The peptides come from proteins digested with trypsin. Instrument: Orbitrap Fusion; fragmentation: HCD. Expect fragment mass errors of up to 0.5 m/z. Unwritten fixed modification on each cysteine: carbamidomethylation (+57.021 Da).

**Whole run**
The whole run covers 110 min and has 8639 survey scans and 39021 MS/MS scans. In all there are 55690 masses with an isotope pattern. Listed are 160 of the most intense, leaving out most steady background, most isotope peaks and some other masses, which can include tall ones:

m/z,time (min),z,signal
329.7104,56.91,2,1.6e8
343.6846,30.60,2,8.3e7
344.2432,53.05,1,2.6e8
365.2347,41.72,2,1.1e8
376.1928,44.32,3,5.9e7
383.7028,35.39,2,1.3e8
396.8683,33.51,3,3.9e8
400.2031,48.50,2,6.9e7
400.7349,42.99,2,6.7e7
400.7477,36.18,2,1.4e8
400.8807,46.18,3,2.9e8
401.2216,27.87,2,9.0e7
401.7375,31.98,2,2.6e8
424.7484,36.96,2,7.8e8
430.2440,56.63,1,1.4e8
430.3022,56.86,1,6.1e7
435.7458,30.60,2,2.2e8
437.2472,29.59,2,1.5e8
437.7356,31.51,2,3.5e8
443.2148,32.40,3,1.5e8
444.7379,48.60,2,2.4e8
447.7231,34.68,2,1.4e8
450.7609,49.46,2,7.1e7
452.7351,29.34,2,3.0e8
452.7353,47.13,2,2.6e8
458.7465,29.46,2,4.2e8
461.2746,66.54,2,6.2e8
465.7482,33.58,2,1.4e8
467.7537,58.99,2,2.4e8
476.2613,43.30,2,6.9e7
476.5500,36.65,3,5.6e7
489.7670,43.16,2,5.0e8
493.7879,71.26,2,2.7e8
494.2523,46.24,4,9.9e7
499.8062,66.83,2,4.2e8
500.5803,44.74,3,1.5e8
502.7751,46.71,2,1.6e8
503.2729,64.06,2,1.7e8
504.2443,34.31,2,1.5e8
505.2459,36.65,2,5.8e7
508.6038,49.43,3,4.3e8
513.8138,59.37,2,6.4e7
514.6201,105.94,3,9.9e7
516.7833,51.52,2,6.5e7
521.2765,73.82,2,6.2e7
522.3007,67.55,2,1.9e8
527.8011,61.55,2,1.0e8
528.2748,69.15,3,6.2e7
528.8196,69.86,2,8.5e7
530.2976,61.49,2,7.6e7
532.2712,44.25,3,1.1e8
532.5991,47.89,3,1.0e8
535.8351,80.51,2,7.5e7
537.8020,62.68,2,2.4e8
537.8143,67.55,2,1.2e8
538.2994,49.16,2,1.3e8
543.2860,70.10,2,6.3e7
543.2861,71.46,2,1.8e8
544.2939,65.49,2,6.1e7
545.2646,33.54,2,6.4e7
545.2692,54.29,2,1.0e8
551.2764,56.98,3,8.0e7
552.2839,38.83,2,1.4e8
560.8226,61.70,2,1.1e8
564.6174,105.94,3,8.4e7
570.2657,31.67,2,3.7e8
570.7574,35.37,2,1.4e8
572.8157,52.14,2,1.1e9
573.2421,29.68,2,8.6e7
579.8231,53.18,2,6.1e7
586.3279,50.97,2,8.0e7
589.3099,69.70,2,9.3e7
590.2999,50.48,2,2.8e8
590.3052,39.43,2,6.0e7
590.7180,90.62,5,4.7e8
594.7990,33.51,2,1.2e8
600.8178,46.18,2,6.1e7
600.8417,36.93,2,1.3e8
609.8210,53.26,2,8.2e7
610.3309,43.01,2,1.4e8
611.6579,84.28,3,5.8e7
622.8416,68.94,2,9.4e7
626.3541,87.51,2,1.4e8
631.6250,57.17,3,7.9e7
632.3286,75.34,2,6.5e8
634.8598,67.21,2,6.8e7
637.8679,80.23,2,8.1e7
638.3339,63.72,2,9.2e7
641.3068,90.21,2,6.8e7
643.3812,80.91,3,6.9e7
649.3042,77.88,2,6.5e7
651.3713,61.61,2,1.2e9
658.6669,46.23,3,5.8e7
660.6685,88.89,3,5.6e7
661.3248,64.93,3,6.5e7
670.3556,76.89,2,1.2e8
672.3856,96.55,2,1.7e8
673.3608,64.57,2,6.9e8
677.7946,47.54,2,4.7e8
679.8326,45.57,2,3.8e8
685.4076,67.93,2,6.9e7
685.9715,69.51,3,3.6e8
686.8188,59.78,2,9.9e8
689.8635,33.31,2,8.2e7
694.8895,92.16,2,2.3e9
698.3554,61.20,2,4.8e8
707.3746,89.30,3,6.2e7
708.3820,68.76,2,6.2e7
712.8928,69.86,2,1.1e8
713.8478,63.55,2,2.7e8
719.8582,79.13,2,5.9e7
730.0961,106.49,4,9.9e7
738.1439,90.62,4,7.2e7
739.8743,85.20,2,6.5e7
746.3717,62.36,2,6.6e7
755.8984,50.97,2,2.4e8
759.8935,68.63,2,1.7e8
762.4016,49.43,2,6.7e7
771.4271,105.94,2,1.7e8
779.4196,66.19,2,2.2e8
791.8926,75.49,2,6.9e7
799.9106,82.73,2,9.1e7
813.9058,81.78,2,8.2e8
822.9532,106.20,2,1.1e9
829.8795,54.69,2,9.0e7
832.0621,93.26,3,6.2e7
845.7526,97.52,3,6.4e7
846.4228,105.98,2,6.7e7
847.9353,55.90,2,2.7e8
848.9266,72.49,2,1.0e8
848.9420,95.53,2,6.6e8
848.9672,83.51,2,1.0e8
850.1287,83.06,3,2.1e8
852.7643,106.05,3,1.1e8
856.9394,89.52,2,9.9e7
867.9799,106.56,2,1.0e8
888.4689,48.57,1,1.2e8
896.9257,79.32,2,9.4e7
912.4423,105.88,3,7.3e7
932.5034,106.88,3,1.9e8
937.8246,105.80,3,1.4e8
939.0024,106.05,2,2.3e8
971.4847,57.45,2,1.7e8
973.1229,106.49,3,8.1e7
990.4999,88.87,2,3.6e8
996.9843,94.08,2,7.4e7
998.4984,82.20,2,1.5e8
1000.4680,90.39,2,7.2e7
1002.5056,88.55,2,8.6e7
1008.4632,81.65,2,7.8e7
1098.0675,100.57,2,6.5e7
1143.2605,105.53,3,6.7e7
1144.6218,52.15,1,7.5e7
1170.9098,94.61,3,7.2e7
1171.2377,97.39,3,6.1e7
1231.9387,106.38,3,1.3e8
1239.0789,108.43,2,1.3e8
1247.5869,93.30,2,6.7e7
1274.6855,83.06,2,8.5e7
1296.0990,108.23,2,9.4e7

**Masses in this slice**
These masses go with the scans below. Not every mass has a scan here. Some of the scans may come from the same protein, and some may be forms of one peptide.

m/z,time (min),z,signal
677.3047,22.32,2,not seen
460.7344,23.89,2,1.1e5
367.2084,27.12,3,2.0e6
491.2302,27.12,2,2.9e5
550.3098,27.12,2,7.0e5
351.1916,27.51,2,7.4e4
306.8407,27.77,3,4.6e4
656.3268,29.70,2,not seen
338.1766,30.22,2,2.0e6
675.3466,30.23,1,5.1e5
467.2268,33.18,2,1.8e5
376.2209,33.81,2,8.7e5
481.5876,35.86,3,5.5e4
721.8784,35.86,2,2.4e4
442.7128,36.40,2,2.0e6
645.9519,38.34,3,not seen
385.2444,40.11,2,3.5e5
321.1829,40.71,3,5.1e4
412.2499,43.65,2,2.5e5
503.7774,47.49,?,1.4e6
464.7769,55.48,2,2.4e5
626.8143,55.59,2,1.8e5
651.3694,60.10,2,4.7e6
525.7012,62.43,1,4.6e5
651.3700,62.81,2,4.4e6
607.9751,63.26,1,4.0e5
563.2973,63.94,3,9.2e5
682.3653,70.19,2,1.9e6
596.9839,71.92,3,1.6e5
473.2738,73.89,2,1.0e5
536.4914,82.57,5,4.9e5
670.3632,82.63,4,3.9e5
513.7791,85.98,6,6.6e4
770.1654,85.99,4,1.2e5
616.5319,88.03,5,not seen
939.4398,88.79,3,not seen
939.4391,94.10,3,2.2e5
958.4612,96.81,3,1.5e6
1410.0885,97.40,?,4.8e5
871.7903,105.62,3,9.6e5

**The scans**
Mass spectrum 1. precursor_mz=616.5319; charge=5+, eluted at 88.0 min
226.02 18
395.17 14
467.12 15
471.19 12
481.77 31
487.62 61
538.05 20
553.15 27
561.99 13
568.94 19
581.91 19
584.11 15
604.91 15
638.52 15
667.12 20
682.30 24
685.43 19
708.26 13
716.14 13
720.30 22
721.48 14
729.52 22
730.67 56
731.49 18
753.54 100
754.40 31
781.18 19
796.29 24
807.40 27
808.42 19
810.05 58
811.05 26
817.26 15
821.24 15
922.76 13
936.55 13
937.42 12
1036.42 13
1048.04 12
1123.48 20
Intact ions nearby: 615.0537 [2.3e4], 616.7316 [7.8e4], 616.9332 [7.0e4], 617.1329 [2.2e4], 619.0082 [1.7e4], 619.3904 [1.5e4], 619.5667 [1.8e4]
Ions assigned: 720.30 y6, 807.40 y7 +S, 561.99 y10²⁺ +SN[Deamidated]L, 730.67 y14²⁺, 471.19 b5, 584.11 b6 +L, 581.91 b12²⁺, 638.52 b13²⁺ +L, 753.54 b15²⁺ +DD, 810.05 b16²⁺ +L, 922.76 b19²⁺ +PGA, 682.30 y13²⁺ or b21³⁺, 685.43 b7 or y19³⁺
Peptide call: KVGDALTLAVGHLDDLPGALSN[Deamidated]LSDLHAHK
Confidence in the match: fair, 70%

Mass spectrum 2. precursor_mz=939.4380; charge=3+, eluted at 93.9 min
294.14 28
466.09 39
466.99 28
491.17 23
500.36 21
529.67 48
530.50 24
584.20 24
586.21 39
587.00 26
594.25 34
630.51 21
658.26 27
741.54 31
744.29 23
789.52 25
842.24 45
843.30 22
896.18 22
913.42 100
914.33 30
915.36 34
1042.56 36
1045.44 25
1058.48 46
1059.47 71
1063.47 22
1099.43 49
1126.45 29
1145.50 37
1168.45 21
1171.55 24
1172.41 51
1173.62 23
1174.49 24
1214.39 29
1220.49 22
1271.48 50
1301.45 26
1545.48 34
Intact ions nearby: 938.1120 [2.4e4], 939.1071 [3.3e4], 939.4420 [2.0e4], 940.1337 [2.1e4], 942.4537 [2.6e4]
Ions assigned: 1059.47 y9, 1174.49 y20²⁺, 915.36 b9, 1301.45 b12 +ICL, 1214.39 b22²⁺, 1271.48 b23²⁺ +N, 1171.55 b11-NH3
Peptide call: [Acetyl]-ASGPNMM[Oxidation]APICLVENNNEQLSVNQK
Confidence in the match: speculative, 35%
Lower-ranked matches: [Acetyl]-ASGPNM[Oxidation]MAPICLVENNNEQLSVNQK - speculative, 25%
These differ only in where the modification sits.

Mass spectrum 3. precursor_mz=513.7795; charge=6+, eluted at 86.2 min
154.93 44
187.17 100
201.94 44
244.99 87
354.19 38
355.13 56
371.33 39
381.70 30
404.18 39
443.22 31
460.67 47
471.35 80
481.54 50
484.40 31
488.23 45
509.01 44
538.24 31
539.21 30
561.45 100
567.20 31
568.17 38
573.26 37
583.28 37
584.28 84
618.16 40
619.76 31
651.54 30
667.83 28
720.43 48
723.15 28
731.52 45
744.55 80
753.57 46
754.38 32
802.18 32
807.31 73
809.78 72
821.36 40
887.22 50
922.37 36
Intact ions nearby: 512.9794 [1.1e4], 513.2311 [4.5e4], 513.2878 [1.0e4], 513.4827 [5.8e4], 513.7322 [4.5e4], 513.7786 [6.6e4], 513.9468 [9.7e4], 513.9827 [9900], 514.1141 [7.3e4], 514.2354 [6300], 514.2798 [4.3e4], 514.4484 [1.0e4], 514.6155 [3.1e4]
Ions assigned: 355.13 y3 +AHK, 720.43 y6 +DLH, 807.31 y7 +S, 471.35 b5, 584.28 b6 +L, 753.57 b15²⁺, 809.78 b16²⁺ +L, 887.22 b18²⁺ +PG, 922.37 b19²⁺ +A
Peptide call: KVGDALTLAVGHLDDLPGALSNLSDLHAHK
Confidence in the match: good, 90%

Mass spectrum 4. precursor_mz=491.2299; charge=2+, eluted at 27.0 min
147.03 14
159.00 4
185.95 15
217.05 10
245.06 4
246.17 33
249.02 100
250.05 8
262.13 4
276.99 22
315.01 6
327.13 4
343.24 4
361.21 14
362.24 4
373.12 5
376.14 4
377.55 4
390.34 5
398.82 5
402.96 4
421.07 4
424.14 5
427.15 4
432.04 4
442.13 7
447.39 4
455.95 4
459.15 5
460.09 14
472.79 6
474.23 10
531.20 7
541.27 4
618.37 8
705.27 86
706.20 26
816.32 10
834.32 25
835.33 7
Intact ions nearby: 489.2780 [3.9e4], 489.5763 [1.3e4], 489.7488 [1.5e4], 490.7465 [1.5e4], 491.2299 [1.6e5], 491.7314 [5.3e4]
Ions assigned: 147.03 y1 +K, 705.27 y6, 834.32 y7 +E, 276.99 b2 +FE, 376.14 b3 +V, 835.33 b7, 373.12 y3-NH3, 816.32 y7-H2O, 249.02 a2, 706.20 y6 13C
Peptide call: FEVSEENK
Confidence in the match: fair, 75%

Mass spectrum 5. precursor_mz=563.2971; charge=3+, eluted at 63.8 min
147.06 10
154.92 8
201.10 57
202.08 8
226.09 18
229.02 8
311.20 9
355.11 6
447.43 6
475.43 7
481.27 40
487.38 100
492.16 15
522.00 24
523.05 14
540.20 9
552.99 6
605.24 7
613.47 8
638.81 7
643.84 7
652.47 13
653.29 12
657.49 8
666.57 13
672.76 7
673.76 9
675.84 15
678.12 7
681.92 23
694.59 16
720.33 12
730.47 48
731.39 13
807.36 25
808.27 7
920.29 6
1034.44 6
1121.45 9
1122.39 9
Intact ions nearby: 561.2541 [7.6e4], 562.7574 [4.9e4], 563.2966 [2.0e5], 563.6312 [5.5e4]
Ions assigned: 147.06 y1 +K, 492.16 y4 +HAH, 605.24 y5 +L, 720.33 y6 +D, 807.36 y7 +S, 1034.44 y9 +NL, 1121.45 y10 +S, 681.92 y13²⁺ +GAL, 730.47 y14²⁺ +P, 487.38 y14³⁺, 229.02 b2 +DL, 672.76 y13-H2O²⁺, 481.27 y14-H2O³⁺, 201.10 a2, 808.27 y7 13C
Peptide call: DLPGALSNLSDLHAHK
Confidence in the match: firm, 99%

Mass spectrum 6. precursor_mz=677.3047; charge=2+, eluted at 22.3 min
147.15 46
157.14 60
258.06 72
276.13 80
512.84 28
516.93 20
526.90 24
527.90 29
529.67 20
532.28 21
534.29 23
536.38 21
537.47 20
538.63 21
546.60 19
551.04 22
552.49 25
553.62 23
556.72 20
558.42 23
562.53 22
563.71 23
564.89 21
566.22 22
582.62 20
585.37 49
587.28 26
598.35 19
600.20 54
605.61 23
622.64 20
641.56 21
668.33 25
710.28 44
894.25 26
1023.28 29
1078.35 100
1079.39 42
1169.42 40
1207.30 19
Ions assigned: 147.15 y1 +K, 1078.35 y9, 1207.30 b10, 258.06 b2-H2O, 598.35 b5-NH3, 587.28 a5, 276.13 y2 or b2, 668.33 precursor-H2O²⁺, 1079.39 y9 13C
Peptide call: QFPLEESSCEK
Confidence in the match: tentative, 40%

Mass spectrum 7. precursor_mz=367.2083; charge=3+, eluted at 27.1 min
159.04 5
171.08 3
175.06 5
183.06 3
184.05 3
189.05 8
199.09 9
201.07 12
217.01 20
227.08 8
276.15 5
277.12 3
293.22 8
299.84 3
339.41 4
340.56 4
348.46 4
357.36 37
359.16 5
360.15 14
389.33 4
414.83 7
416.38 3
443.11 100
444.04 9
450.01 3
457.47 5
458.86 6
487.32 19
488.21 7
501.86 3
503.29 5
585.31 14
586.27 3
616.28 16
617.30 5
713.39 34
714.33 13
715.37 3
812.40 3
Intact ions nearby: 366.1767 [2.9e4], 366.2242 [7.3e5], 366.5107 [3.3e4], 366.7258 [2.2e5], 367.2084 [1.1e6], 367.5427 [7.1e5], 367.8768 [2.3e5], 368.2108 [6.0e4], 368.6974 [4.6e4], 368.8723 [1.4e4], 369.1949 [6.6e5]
Ions assigned: 416.38 y3 +IRK, 487.32 y4 +A, 616.28 y5 +E, 713.39 y6 +P, 357.36 y6²⁺, 812.40 y7 +V, 159.04 b2 +AS, 488.21 y4 13C, 617.30 y5 13C, 714.33 y6 13C
Peptide call: ASEVPEAIRK
Confidence in the match: good, 90%
From: Small ribosomal subunit protein uS5 (rpsE, D6GQ55)

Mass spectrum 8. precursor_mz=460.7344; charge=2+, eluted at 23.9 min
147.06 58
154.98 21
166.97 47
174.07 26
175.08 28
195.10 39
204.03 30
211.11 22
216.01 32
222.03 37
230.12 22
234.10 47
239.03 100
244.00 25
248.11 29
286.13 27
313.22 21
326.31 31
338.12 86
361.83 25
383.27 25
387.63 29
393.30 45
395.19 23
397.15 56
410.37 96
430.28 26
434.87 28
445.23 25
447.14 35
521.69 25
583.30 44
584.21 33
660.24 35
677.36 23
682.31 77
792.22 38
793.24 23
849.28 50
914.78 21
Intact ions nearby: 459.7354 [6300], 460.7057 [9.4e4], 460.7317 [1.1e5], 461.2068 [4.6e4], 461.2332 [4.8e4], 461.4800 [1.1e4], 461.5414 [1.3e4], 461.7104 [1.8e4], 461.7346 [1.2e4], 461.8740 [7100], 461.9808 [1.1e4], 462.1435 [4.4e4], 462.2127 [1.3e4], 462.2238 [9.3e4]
Ions assigned: 147.06 y1 +K, 234.10 y2 +S, 677.36 y5 +WQE, 244.00 b2 +RS, 430.28 b3 +W, 216.01 a2
Peptide call: RSWQESK
Confidence in the match: tentative, 45%

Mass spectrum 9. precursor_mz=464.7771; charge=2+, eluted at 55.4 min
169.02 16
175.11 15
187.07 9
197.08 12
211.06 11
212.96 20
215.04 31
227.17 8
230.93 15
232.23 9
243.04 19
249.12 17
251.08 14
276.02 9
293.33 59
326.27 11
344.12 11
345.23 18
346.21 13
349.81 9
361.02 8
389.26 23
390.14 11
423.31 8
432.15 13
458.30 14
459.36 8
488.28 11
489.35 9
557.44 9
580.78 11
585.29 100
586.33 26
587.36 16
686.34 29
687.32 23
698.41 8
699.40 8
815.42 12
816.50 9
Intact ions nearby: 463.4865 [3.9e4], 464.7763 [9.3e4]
Ions assigned: 175.11 y1 +R, 276.02 y2 +T, 389.26 y3 +L, 488.28 y4 +V, 585.29 y5 +P, 293.33 y5²⁺, 698.41 y6 +L, 349.81 y6²⁺, 230.93 b2 +ET, 344.12 b3 +L, 212.96 b2-H2O, 586.33 y5 13C
Peptide call: ETLPVLTR
Confidence in the match: good, 95%

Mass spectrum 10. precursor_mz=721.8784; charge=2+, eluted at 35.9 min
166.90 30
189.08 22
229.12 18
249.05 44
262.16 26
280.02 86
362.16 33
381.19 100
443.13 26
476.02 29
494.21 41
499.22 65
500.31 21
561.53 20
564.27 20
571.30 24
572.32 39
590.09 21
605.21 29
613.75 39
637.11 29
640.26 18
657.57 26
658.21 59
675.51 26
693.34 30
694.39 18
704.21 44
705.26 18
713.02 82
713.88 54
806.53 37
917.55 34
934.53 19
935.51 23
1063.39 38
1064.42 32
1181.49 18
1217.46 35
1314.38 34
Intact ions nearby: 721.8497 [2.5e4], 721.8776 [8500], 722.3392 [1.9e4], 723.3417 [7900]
Ions assigned: 262.16 y2 +DK, 675.51 y6, 1217.46 y11, 1314.38 y12 +P, 1181.49 b11, 693.34 b6-H2O, 658.21 y12²⁺ or y6-NH3, 713.02 precursor-H2O²⁺, 694.39 b6-H2O 13C
Peptide call: KPEIENGNLSVDK
Confidence in the match: good, 90%

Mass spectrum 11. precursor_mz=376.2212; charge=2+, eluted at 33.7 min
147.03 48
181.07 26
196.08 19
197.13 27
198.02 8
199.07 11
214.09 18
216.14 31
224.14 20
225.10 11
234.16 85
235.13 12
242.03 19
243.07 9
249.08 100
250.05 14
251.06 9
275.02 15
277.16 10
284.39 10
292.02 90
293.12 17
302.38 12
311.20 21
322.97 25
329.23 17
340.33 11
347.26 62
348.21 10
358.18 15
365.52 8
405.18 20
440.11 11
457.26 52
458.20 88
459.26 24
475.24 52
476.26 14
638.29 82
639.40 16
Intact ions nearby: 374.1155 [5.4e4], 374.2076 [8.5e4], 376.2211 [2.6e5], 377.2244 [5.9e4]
Ions assigned: 147.03 y1 +K, 234.16 y2 +S, 347.26 y3 +L, 638.29 y6 +FSG, 348.21 b3 +IFS, 405.18 b4 +G, 216.14 y2-H2O, 329.23 y3-H2O, 639.40 y6 13C
Peptide call: IFSGLSK
Confidence in the match: tentative, 50%
Lower-ranked matches: SVAFLSK - speculative, 25%
More than one peptide fits the precursor and some of the fragments.

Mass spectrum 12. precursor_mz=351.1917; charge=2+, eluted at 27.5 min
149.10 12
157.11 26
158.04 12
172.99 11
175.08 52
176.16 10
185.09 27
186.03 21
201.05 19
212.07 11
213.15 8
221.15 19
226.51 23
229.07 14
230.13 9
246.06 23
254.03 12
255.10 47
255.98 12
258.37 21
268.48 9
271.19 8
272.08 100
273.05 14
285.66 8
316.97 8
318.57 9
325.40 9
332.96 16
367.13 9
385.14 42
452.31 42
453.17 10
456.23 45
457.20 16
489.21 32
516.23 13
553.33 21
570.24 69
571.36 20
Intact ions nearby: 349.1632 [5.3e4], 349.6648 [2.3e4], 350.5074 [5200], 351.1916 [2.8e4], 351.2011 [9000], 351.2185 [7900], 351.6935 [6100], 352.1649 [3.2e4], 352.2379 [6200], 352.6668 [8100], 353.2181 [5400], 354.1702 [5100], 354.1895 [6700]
Ions assigned: 175.08 y1 +R, 246.06 y2 +A, 570.24 y6, 285.66 y6²⁺, 385.14 b4, 456.23 b5 +A, 157.11 y1-H2O, 229.07 y2-NH3, 367.13 b4-H2O, 457.20 b5 13C, 571.36 y6 13C
Peptide call: MGVPAAR
Confidence in the match: tentative, 40%

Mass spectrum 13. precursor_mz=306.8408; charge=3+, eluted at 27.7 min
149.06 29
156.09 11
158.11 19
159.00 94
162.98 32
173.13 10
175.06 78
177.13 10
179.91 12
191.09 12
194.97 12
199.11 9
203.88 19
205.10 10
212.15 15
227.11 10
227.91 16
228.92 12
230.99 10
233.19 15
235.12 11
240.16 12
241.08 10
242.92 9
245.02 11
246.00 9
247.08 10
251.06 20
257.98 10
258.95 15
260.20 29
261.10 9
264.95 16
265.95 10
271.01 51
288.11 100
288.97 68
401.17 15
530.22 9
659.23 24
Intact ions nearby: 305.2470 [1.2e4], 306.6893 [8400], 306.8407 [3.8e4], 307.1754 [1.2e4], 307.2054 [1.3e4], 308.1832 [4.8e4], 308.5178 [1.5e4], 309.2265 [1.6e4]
Ions assigned: 175.06 y1 +R, 288.11 y2 +L, 401.17 y3 +I, 530.22 y4 +E, 659.23 y5 +E
Peptide call: MKEEILR
Confidence in the match: good, 85%

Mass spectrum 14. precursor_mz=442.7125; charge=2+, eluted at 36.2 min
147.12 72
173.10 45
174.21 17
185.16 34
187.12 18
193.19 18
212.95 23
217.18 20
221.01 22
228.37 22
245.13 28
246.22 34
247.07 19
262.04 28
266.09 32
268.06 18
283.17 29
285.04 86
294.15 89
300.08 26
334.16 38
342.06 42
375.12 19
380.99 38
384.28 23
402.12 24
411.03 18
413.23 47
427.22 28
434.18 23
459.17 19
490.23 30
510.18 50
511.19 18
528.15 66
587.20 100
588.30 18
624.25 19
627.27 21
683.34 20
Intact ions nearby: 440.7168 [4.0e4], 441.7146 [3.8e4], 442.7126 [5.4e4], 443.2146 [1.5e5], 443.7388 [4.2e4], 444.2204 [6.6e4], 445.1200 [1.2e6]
Ions assigned: 147.12 y1 +K, 294.15 y2 +F, 510.18 y4 +DT, 262.04 b2 +NM[Oxidation], 375.12 b3 +I, 490.23 b4 +D, 245.13 b2-NH3, 511.19 y4 13C
Peptide call: NM[Oxidation]IDTFK
Confidence in the match: fair, 65%

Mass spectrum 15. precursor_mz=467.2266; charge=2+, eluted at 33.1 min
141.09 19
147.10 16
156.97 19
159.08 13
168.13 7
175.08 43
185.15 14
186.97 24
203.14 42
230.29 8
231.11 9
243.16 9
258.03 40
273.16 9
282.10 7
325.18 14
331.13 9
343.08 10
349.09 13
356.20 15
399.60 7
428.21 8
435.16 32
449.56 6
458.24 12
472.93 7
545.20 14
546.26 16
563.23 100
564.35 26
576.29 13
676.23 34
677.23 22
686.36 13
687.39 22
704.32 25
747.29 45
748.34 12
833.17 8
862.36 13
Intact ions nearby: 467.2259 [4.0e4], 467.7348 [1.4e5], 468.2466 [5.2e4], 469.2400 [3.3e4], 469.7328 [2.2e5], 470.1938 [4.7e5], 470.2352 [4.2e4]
Ions assigned: 175.08 y1 +R, 563.23 y4 +SDW, 282.10 y4²⁺, 676.23 y5 +L, 747.29 y6 +A, 186.97 b2 +GE, 258.03 b3 +A, 156.97 y1-H2O, 273.16 y4-H2O²⁺, 343.08 y2-H2O or a4, 545.20 y4-H2O or a6, 564.35 y4 13C, 748.34 y6 13C
Peptide call: GEALSDWR
Confidence in the match: fair, 75%

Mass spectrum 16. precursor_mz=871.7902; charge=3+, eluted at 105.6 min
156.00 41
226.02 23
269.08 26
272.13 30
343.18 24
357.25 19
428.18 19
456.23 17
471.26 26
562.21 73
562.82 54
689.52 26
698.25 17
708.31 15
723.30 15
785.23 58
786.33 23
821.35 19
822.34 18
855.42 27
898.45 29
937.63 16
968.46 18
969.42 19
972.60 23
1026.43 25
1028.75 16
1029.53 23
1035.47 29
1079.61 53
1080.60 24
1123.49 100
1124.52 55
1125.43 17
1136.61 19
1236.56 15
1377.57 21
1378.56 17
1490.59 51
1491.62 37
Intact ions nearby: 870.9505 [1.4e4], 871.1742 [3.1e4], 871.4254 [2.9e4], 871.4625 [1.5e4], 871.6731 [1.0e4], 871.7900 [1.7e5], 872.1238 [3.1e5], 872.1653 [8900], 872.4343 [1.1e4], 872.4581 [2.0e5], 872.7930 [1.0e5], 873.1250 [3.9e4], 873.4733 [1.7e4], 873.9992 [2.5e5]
Ions assigned: 156.00 y1 +H, 269.08 y2 +L, 471.26 y4 +SD, 698.25 y6 +NL, 785.23 y7 +S, 898.45 y8 +L, 969.42 y9 +A, 1026.43 y10 +G, 1123.49 y11 +P, 562.21 y11²⁺, 1236.56 y12 +L, 972.60 y19²⁺, 1029.53 y20²⁺ +L, 1079.61 y21²⁺ +T, 272.13 b3 +VGD, 343.18 b4 +A, 456.23 b5 +L, 1377.57 b14, 689.52 b14²⁺, 1490.59 b15 +L, 723.30 b8-H2O, 428.18 a5, 786.33 y7 13C, 1124.52 y11 13C, 1378.56 b14 13C, 1491.62 b15 13C
Peptide call: VGDALTLAVGHLDDLPGALSNLSDLH
Confidence in the match: firm, 99%

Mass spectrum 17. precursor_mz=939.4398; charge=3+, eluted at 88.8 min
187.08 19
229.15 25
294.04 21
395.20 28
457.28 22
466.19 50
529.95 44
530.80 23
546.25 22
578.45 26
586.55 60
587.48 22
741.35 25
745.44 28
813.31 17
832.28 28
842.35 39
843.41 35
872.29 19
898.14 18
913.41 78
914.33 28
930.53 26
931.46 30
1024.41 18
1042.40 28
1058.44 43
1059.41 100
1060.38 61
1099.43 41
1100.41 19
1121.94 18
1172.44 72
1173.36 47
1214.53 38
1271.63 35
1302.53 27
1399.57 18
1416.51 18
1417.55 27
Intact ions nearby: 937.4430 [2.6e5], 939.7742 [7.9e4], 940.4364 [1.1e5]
Ions assigned: 1059.41 y9, 1416.51 y12 +ENN, 1121.94 b20²⁺, 1214.53 b22²⁺ +SV, 1271.63 b23²⁺ +N, 1042.40 y9-NH3, 1399.57 y12-NH3, 813.31 b15-H2O²⁺, 1060.38 y9 13C
Peptide call: [Acetyl]-ASGPNMM[Oxidation]APICLVENNNEQLSVNQK
Confidence in the match: speculative, 35%
Lower-ranked matches: [Acetyl]-ASGPNM[Oxidation]MAPICLVENNNEQLSVNQK - speculative, 10%
These differ only in where the modification sits.

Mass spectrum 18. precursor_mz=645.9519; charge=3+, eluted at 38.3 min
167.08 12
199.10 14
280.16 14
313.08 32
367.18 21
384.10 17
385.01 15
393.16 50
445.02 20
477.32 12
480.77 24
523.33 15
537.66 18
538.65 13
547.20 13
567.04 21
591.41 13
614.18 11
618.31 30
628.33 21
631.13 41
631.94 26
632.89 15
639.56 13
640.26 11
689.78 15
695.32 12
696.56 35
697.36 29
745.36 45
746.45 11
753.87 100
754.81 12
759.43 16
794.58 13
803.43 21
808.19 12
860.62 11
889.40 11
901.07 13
Ions assigned: 753.87 y14²⁺, 745.36 b7, 803.43 b16²⁺, 313.08 y2-H2O, 640.26 precursor-H2O³⁺, 746.45 b7 13C
Peptide call: EGSRGEEDTGQEEGGSRR
Confidence in the match: tentative, 60%

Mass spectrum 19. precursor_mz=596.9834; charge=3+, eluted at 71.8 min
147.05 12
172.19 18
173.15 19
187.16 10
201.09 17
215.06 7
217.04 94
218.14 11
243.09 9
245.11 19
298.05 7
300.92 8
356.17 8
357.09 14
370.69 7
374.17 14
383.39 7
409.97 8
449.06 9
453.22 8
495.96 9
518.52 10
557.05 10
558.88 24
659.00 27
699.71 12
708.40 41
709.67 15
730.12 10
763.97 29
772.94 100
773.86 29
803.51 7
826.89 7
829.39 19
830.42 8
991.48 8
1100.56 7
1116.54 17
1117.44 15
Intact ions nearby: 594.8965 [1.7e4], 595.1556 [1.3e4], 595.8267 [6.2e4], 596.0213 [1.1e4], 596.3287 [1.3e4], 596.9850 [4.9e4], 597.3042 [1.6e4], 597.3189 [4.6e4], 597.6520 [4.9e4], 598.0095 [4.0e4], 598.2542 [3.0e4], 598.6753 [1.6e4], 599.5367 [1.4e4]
Ions assigned: 147.05 y1 +K, 1116.54 y9, 558.88 y9²⁺, 659.00 y11²⁺ +SL, 772.94 y13²⁺ +VE, 172.19 b3²⁺ +KDV, 409.97 b7²⁺, 763.97 y13-H2O²⁺, 1117.44 y9 13C
Peptide call: KDVESLM[Oxidation]EKHSVLEK at M+1
Confidence in the match: fair, 65%

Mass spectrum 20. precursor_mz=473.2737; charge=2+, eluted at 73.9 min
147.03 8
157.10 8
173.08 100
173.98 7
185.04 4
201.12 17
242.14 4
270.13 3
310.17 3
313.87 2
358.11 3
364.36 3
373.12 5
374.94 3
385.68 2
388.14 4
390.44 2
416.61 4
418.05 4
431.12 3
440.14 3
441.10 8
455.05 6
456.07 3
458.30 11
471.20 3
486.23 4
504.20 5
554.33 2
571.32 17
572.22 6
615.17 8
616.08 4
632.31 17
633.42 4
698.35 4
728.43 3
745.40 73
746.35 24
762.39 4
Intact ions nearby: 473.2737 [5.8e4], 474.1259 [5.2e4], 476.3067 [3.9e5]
Ions assigned: 504.20 y4, 632.31 y5 +K, 745.40 y6 +L, 201.12 b2 +SL, 571.32 b5 +LKE, 157.10 y1-H2O, 358.11 y3-NH3, 486.23 y4-H2O, 728.43 y6-NH3, 554.33 b5-NH3, 173.08 a2, 572.22 b5 13C, 633.42 y5 13C, 746.35 y6 13C
Peptide call: SLLKEAER
Confidence in the match: fair, 70%

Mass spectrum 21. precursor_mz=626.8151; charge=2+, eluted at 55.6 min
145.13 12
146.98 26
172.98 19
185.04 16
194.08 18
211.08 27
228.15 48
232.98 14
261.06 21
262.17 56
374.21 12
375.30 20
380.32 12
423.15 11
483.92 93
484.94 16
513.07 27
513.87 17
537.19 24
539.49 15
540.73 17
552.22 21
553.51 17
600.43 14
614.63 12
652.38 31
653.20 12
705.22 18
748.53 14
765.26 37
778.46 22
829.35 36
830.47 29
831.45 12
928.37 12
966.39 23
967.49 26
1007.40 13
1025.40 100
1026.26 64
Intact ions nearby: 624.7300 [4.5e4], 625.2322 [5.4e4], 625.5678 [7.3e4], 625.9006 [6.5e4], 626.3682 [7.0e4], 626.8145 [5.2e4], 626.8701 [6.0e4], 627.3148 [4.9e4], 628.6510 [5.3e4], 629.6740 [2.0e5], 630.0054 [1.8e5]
Ions assigned: 146.98 y1 +K, 537.19 y4 +DFQ, 652.38 y5 +D, 765.26 y6 +L, 928.37 y7 +Y, 1025.40 y8 +P, 228.15 b2 +VQ, 1007.40 y8-H2O, 211.08 b2-NH3, 653.20 y5 13C, 1026.26 y8 13C
Peptide call: VQPYLDDFQK
Confidence in the match: firm, 98%

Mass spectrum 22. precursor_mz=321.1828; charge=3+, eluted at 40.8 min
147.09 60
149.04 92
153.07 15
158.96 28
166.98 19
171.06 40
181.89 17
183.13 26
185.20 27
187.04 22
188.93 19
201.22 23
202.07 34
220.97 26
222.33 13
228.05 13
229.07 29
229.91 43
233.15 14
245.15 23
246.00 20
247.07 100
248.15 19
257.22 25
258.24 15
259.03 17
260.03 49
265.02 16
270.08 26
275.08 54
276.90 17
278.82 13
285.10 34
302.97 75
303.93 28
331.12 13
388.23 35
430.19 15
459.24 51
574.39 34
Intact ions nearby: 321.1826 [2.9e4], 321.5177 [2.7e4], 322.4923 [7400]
Ions assigned: 147.09 y1 +K, 275.08 y2 +K, 574.39 y5 +ADI, 260.03 b3 +TAS, 459.24 b5 +QA, 229.91 b5²⁺, 257.22 y2-H2O, 278.82 b6-H2O²⁺ or y5-H2O²⁺, 388.23 y3 or b4
Peptide call: TASQADIKK
Confidence in the match: good, 85%
Lower-ranked matches: DTNDKIKK - speculative, 5%
More than one peptide fits the precursor and some of the fragments.

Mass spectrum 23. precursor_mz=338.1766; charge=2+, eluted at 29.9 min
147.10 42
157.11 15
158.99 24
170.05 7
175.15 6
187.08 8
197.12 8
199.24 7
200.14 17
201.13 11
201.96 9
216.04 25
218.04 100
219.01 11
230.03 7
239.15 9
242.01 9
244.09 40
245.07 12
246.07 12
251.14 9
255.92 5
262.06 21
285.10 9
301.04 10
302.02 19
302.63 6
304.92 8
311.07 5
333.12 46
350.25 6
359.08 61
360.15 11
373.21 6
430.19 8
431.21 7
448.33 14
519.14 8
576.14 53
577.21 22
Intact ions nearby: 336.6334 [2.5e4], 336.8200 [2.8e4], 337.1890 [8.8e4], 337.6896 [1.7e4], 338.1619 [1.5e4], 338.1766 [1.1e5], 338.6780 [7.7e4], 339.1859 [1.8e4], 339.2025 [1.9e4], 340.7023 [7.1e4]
Ions assigned: 175.15 y1 +R, 246.07 y2 +A, 333.12 y3 +S, 448.33 y4 +D, 519.14 y5 +A, 576.14 y6 +G, 157.11 b2 +VG, 200.14 a3, 577.21 y6 13C
Peptide call: VGADSAR
Confidence in the match: good, 90%

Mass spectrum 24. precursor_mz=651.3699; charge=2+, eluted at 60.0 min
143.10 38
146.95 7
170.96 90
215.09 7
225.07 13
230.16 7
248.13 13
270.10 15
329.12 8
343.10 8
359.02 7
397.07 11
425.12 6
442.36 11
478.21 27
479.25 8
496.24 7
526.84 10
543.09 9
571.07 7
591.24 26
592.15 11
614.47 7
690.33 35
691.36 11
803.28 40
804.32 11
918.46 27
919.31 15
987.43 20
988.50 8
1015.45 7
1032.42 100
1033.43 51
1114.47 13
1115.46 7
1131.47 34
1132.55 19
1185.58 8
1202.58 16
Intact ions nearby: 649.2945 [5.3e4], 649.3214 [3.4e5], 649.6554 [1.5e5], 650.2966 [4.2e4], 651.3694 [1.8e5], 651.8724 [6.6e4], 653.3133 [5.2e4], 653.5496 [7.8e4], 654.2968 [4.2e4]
Ions assigned: 146.95 y1 +K, 1032.42 y9, 1131.47 y10 +V, 1202.58 y11 +A, 170.96 b2 +VA, 270.10 b3 +V, 1015.45 y9-NH3, 1114.47 y10-NH3, 1185.58 y11-NH3, 143.10 a2, 1033.43 y9 13C, 1115.46 y10-NH3 13C, 1132.55 y10 13C
Peptide call: VAVQEVISSLEK
Confidence in the match: good, 90%

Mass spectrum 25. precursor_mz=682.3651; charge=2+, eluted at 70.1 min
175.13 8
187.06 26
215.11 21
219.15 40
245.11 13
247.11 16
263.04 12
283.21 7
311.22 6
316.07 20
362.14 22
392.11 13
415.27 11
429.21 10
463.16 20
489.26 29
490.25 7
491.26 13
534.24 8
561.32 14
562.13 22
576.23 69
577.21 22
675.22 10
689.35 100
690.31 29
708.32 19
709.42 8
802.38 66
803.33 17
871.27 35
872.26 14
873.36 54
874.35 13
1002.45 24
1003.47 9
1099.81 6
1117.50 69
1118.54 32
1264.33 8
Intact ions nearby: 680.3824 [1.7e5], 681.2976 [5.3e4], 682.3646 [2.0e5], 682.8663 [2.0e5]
Ions assigned: 175.13 y1 +R, 873.36 y7, 1117.50 y9 +ML, 1264.33 y10 +M[Oxidation], 247.11 b2 +VM[Oxidation], 491.26 b4 +ML, 415.27 y3-NH3, 802.38 b7-NH3, 219.15 a2, 463.16 a4, 803.33 b7-NH3 13C, 874.35 y7 13C, 1118.54 y9 13C
Peptide call: VM[Oxidation]MLISQLAWR
Confidence in the match: tentative, 55%
Lower-ranked matches: VFQSVEVSDVVR - speculative, 15%
More than one peptide fits the precursor and some of the fragments.

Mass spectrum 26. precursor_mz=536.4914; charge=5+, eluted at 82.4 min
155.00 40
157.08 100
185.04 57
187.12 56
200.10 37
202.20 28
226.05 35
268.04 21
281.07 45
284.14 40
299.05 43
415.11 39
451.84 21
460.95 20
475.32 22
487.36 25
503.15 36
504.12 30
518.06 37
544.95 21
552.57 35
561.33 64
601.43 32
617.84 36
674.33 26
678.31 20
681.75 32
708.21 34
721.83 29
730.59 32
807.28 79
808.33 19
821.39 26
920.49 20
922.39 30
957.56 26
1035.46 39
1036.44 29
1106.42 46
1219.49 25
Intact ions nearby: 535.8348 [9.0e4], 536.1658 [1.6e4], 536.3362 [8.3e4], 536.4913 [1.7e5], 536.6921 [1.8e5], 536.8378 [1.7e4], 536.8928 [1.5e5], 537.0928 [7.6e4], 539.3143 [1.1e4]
Compared with scan 5, this peptide measures about 990.55 Da heavier. Recurring here: that scan's y7, y13²⁺ and y14²⁺. Shifted by that mass: that scan's b2 to 1219.49 (b12 here).
Ions assigned: 284.14 y2 +HK, 807.28 y7, 920.49 y8 +L, 460.95 y8²⁺, 561.33 y10²⁺ +SN, 617.84 y11²⁺ +L, 681.75 y13²⁺ +GA, 730.59 y14²⁺ +P, 185.04 b2 +AL, 1106.42 b11, 1219.49 b12 +L, 268.04 b3-H2O, 544.95 b11-H2O²⁺, 678.31 b14-H2O²⁺, 157.08 a2, 487.36 y14³⁺ or b10-H2O²⁺, 721.83 y14-NH3²⁺ or y14-H2O²⁺, 808.33 y7 13C
Peptide call: ALTLAVGHLDDLPGALSNLSDLHAHK
Confidence in the match: good, 90%

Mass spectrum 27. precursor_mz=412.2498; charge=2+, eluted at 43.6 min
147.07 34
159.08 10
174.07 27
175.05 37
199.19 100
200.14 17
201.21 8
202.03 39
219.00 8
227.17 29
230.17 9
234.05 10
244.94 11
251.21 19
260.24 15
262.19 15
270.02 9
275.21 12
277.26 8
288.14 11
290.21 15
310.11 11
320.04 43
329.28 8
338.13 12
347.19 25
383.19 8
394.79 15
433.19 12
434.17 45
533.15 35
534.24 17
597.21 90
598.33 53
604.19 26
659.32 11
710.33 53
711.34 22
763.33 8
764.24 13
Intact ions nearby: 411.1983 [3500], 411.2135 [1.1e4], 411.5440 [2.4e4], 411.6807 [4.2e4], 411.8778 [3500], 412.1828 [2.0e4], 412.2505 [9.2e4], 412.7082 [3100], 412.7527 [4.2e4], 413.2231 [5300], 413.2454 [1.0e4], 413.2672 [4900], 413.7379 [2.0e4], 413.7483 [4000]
Ions assigned: 147.07 y1 +K, 260.24 y2 +I, 347.19 y3 +S, 434.17 y4 +S, 597.21 y5 +Y, 710.33 y6 +I, 227.17 b2 +II, 659.32 b6-H2O, 199.19 a2, 711.34 y6 13C
Peptide call: IIYSSIK
Confidence in the match: tentative, 50%
Lower-ranked matches: ILYSSLK - tentative, 50%
The sequence fits with Ile and with Leu.

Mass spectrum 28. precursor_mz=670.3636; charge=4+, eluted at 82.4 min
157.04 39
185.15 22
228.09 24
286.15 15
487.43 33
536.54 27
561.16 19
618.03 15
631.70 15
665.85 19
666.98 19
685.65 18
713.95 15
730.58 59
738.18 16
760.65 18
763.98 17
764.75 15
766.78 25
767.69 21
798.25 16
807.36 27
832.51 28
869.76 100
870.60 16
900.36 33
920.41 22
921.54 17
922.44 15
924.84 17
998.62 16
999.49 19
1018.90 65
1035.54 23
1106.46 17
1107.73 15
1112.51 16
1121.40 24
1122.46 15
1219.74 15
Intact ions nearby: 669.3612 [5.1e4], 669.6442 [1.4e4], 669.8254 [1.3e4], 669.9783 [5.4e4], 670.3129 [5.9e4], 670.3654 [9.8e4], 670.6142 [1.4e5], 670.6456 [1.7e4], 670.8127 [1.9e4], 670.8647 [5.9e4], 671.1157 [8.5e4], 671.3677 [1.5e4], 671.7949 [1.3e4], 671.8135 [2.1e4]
The same neutral mass as scan 26, in a different charge state and at about the same time. Shared peaks include that scan's b2, b11, b12, y7, y8, y10²⁺, y11²⁺ and y14²⁺.
Ions assigned: 807.36 y7, 920.41 y8 +L, 1121.40 y10 +SN, 561.16 y10²⁺, 618.03 y11²⁺ +L, 730.58 y14²⁺ +PGA, 487.43 y14³⁺, 869.76 y25³⁺, 185.15 b2 +AL, 286.15 b3 +T, 1106.46 b11, 1219.74 b12 +L, 713.95 b15-H2O²⁺, 157.04 a2, 665.85 precursor-H2O⁴⁺, 1122.46 y10 13C
Peptide call: ALTLAVGHLDDLPGALSNLSDLHAHK
Confidence in the match: good, 90%

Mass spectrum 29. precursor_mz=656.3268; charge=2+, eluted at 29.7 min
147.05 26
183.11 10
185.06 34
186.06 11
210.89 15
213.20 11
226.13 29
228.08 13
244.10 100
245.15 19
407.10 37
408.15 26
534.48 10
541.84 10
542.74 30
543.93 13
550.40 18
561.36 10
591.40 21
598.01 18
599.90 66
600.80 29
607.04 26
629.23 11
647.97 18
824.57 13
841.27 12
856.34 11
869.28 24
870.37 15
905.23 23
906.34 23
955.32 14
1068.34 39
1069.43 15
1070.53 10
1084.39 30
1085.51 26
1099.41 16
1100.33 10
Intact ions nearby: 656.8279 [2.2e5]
Ions assigned: 147.05 y1 +K, 244.10 y2 +P, 407.10 y3 +Y, 607.04 y5 +VT, 905.23 b8, 1068.34 b9 +Y, 226.13 y2-H2O, 1069.43 b9 13C
Peptide call: DDDVFIVTYPK
Confidence in the match: tentative, 40%
Lower-ranked matches: EDDVFLVSYPK - speculative, 15%
More than one peptide fits the precursor and some of the fragments.

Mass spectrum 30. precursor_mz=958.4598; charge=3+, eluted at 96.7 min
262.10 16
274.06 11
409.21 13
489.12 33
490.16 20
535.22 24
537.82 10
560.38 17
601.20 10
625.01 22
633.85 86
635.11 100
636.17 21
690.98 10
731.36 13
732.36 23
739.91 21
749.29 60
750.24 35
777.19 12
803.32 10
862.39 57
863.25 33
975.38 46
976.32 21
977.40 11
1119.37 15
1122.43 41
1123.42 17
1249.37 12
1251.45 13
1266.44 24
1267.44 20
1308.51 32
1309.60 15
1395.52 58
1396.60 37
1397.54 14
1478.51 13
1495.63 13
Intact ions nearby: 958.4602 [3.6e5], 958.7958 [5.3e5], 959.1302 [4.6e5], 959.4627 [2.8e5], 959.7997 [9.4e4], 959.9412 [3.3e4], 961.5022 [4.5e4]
Ions assigned: 1251.45 y10, 1308.51 y11 +G, 535.22 b5, 862.39 b8 +VMP, 489.12 b9²⁺ +D, 537.82 b10²⁺ +P, 803.32 b16-NH3²⁺ or b16-H2O²⁺, 863.25 b8 13C, 1309.60 y11 13C
Peptide call: HQTPAVMPDPTGLYGGFPFPLEMENK
Confidence in the match: tentative, 45%

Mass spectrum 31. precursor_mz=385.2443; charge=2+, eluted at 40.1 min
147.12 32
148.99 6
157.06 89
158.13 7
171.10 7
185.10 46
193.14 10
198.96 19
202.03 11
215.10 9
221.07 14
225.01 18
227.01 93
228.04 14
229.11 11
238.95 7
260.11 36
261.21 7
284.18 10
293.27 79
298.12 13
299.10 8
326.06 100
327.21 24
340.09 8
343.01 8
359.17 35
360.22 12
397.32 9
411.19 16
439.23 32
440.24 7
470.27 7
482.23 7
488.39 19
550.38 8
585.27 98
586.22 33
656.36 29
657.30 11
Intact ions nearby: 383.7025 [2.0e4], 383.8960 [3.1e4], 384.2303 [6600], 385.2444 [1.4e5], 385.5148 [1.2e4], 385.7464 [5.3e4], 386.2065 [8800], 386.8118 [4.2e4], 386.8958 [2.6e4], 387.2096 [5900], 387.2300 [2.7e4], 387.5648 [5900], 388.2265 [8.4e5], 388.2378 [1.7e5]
Ions assigned: 147.12 y1 +K, 260.11 y2 +L, 359.17 y3 +V, 488.39 y4 +E, 585.27 y5 +P, 293.27 y5²⁺, 656.36 y6 +A, 185.10 b2 +IA, 411.19 b4 +PE, 470.27 y4-H2O, 284.18 y5-H2O²⁺, 157.06 a2, 482.23 a5, 360.22 y3 13C, 586.22 y5 13C, 657.30 y6 13C
Peptide call: IAPEVLK
Confidence in the match: firm, 99%

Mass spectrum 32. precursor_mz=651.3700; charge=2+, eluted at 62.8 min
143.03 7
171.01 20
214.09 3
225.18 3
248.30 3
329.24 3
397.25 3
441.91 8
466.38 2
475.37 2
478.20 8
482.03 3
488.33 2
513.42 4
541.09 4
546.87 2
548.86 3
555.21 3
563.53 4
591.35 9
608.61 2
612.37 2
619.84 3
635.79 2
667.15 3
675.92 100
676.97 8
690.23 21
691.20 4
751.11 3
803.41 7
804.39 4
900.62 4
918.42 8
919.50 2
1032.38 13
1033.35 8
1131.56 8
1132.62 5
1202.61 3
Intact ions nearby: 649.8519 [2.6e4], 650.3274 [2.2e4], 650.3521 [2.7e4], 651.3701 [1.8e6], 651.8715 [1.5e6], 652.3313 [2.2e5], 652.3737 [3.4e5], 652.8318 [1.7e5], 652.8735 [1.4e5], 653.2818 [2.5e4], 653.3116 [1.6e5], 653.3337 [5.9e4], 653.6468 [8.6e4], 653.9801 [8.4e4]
Same precursor as scan 24, but 3 min later. Recurring here: that scan's b2, y9, y10 and y11.
Ions assigned: 675.92 y6, 1032.38 y9 +QEV, 1131.56 y10 +V, 1202.61 y11 +A, 171.01 b2 +VA, 143.03 a2, 676.97 y6 13C, 1033.35 y9 13C, 1132.62 y10 13C
Peptide call: VAVQEVISSLEK
Confidence in the match: good, 90%

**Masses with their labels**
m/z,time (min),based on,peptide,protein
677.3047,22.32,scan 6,QFPLEESSCEK (only a guess),-
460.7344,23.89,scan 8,RSWQESK (only a guess),-
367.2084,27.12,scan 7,ASEVPEAIRK,rpsE
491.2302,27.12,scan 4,FEVSEENK (uncertain),-
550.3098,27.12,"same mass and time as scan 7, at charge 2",ASEVPEAIRK,rpsE
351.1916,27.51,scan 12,MGVPAAR (only a guess),-
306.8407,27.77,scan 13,MKEEILR,-
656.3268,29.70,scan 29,DDDVFIVTYPK (only a guess),-
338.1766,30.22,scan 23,VGADSAR,-
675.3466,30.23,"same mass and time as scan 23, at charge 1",VGADSAR,-
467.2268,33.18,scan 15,GEALSDWR (uncertain),-
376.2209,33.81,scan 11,IFSGLSK (uncertain),-
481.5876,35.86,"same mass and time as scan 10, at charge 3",KPEIENGNLSVDK,-
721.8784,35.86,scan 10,KPEIENGNLSVDK,-
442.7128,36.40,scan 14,NM[Oxidation]IDTFK (uncertain),-
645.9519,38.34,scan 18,EGSRGEEDTGQEEGGSRR (uncertain),-
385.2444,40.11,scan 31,IAPEVLK,-
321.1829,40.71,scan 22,TASQADIKK,-
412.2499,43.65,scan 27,IIYSSIK (I or L uncertain),-
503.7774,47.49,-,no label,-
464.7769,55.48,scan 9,ETLPVLTR,-
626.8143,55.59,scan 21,VQPYLDDFQK,-
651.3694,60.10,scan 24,VAVQEVISSLEK,-
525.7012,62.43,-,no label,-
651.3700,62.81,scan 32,VAVQEVISSLEK,-
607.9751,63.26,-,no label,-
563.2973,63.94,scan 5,DLPGALSNLSDLHAHK,-
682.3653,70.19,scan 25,VM[Oxidation]MLISQLAWR (uncertain),-
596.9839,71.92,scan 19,KDVESLM[Oxidation]EKHSVLEK at M+1 (uncertain),-
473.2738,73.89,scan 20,SLLKEAER (uncertain),-
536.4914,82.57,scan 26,ALTLAVGHLDDLPGALSNLSDLHAHK,-
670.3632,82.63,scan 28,ALTLAVGHLDDLPGALSNLSDLHAHK,-
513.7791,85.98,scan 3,KVGDALTLAVGHLDDLPGALSNLSDLHAHK,-
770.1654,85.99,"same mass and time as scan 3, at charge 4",KVGDALTLAVGHLDDLPGALSNLSDLHAHK,-
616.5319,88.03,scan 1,KVGDALTLAVGHLDDLPGALSN[Deamidated]LSDLHAHK (uncertain),-
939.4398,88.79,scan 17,[Acetyl]-ASGPNMM[Oxidation]APICLVENNNEQLSVNQK (only a guess),-
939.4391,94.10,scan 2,[Acetyl]-ASGPNMM[Oxidation]APICLVENNNEQLSVNQK (only a guess),-
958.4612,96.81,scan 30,HQTPAVMPDPTGLYGGFPFPLEMENK (only a guess),-
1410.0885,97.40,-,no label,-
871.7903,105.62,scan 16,VGDALTLAVGHLDDLPGALSNLSDLH,-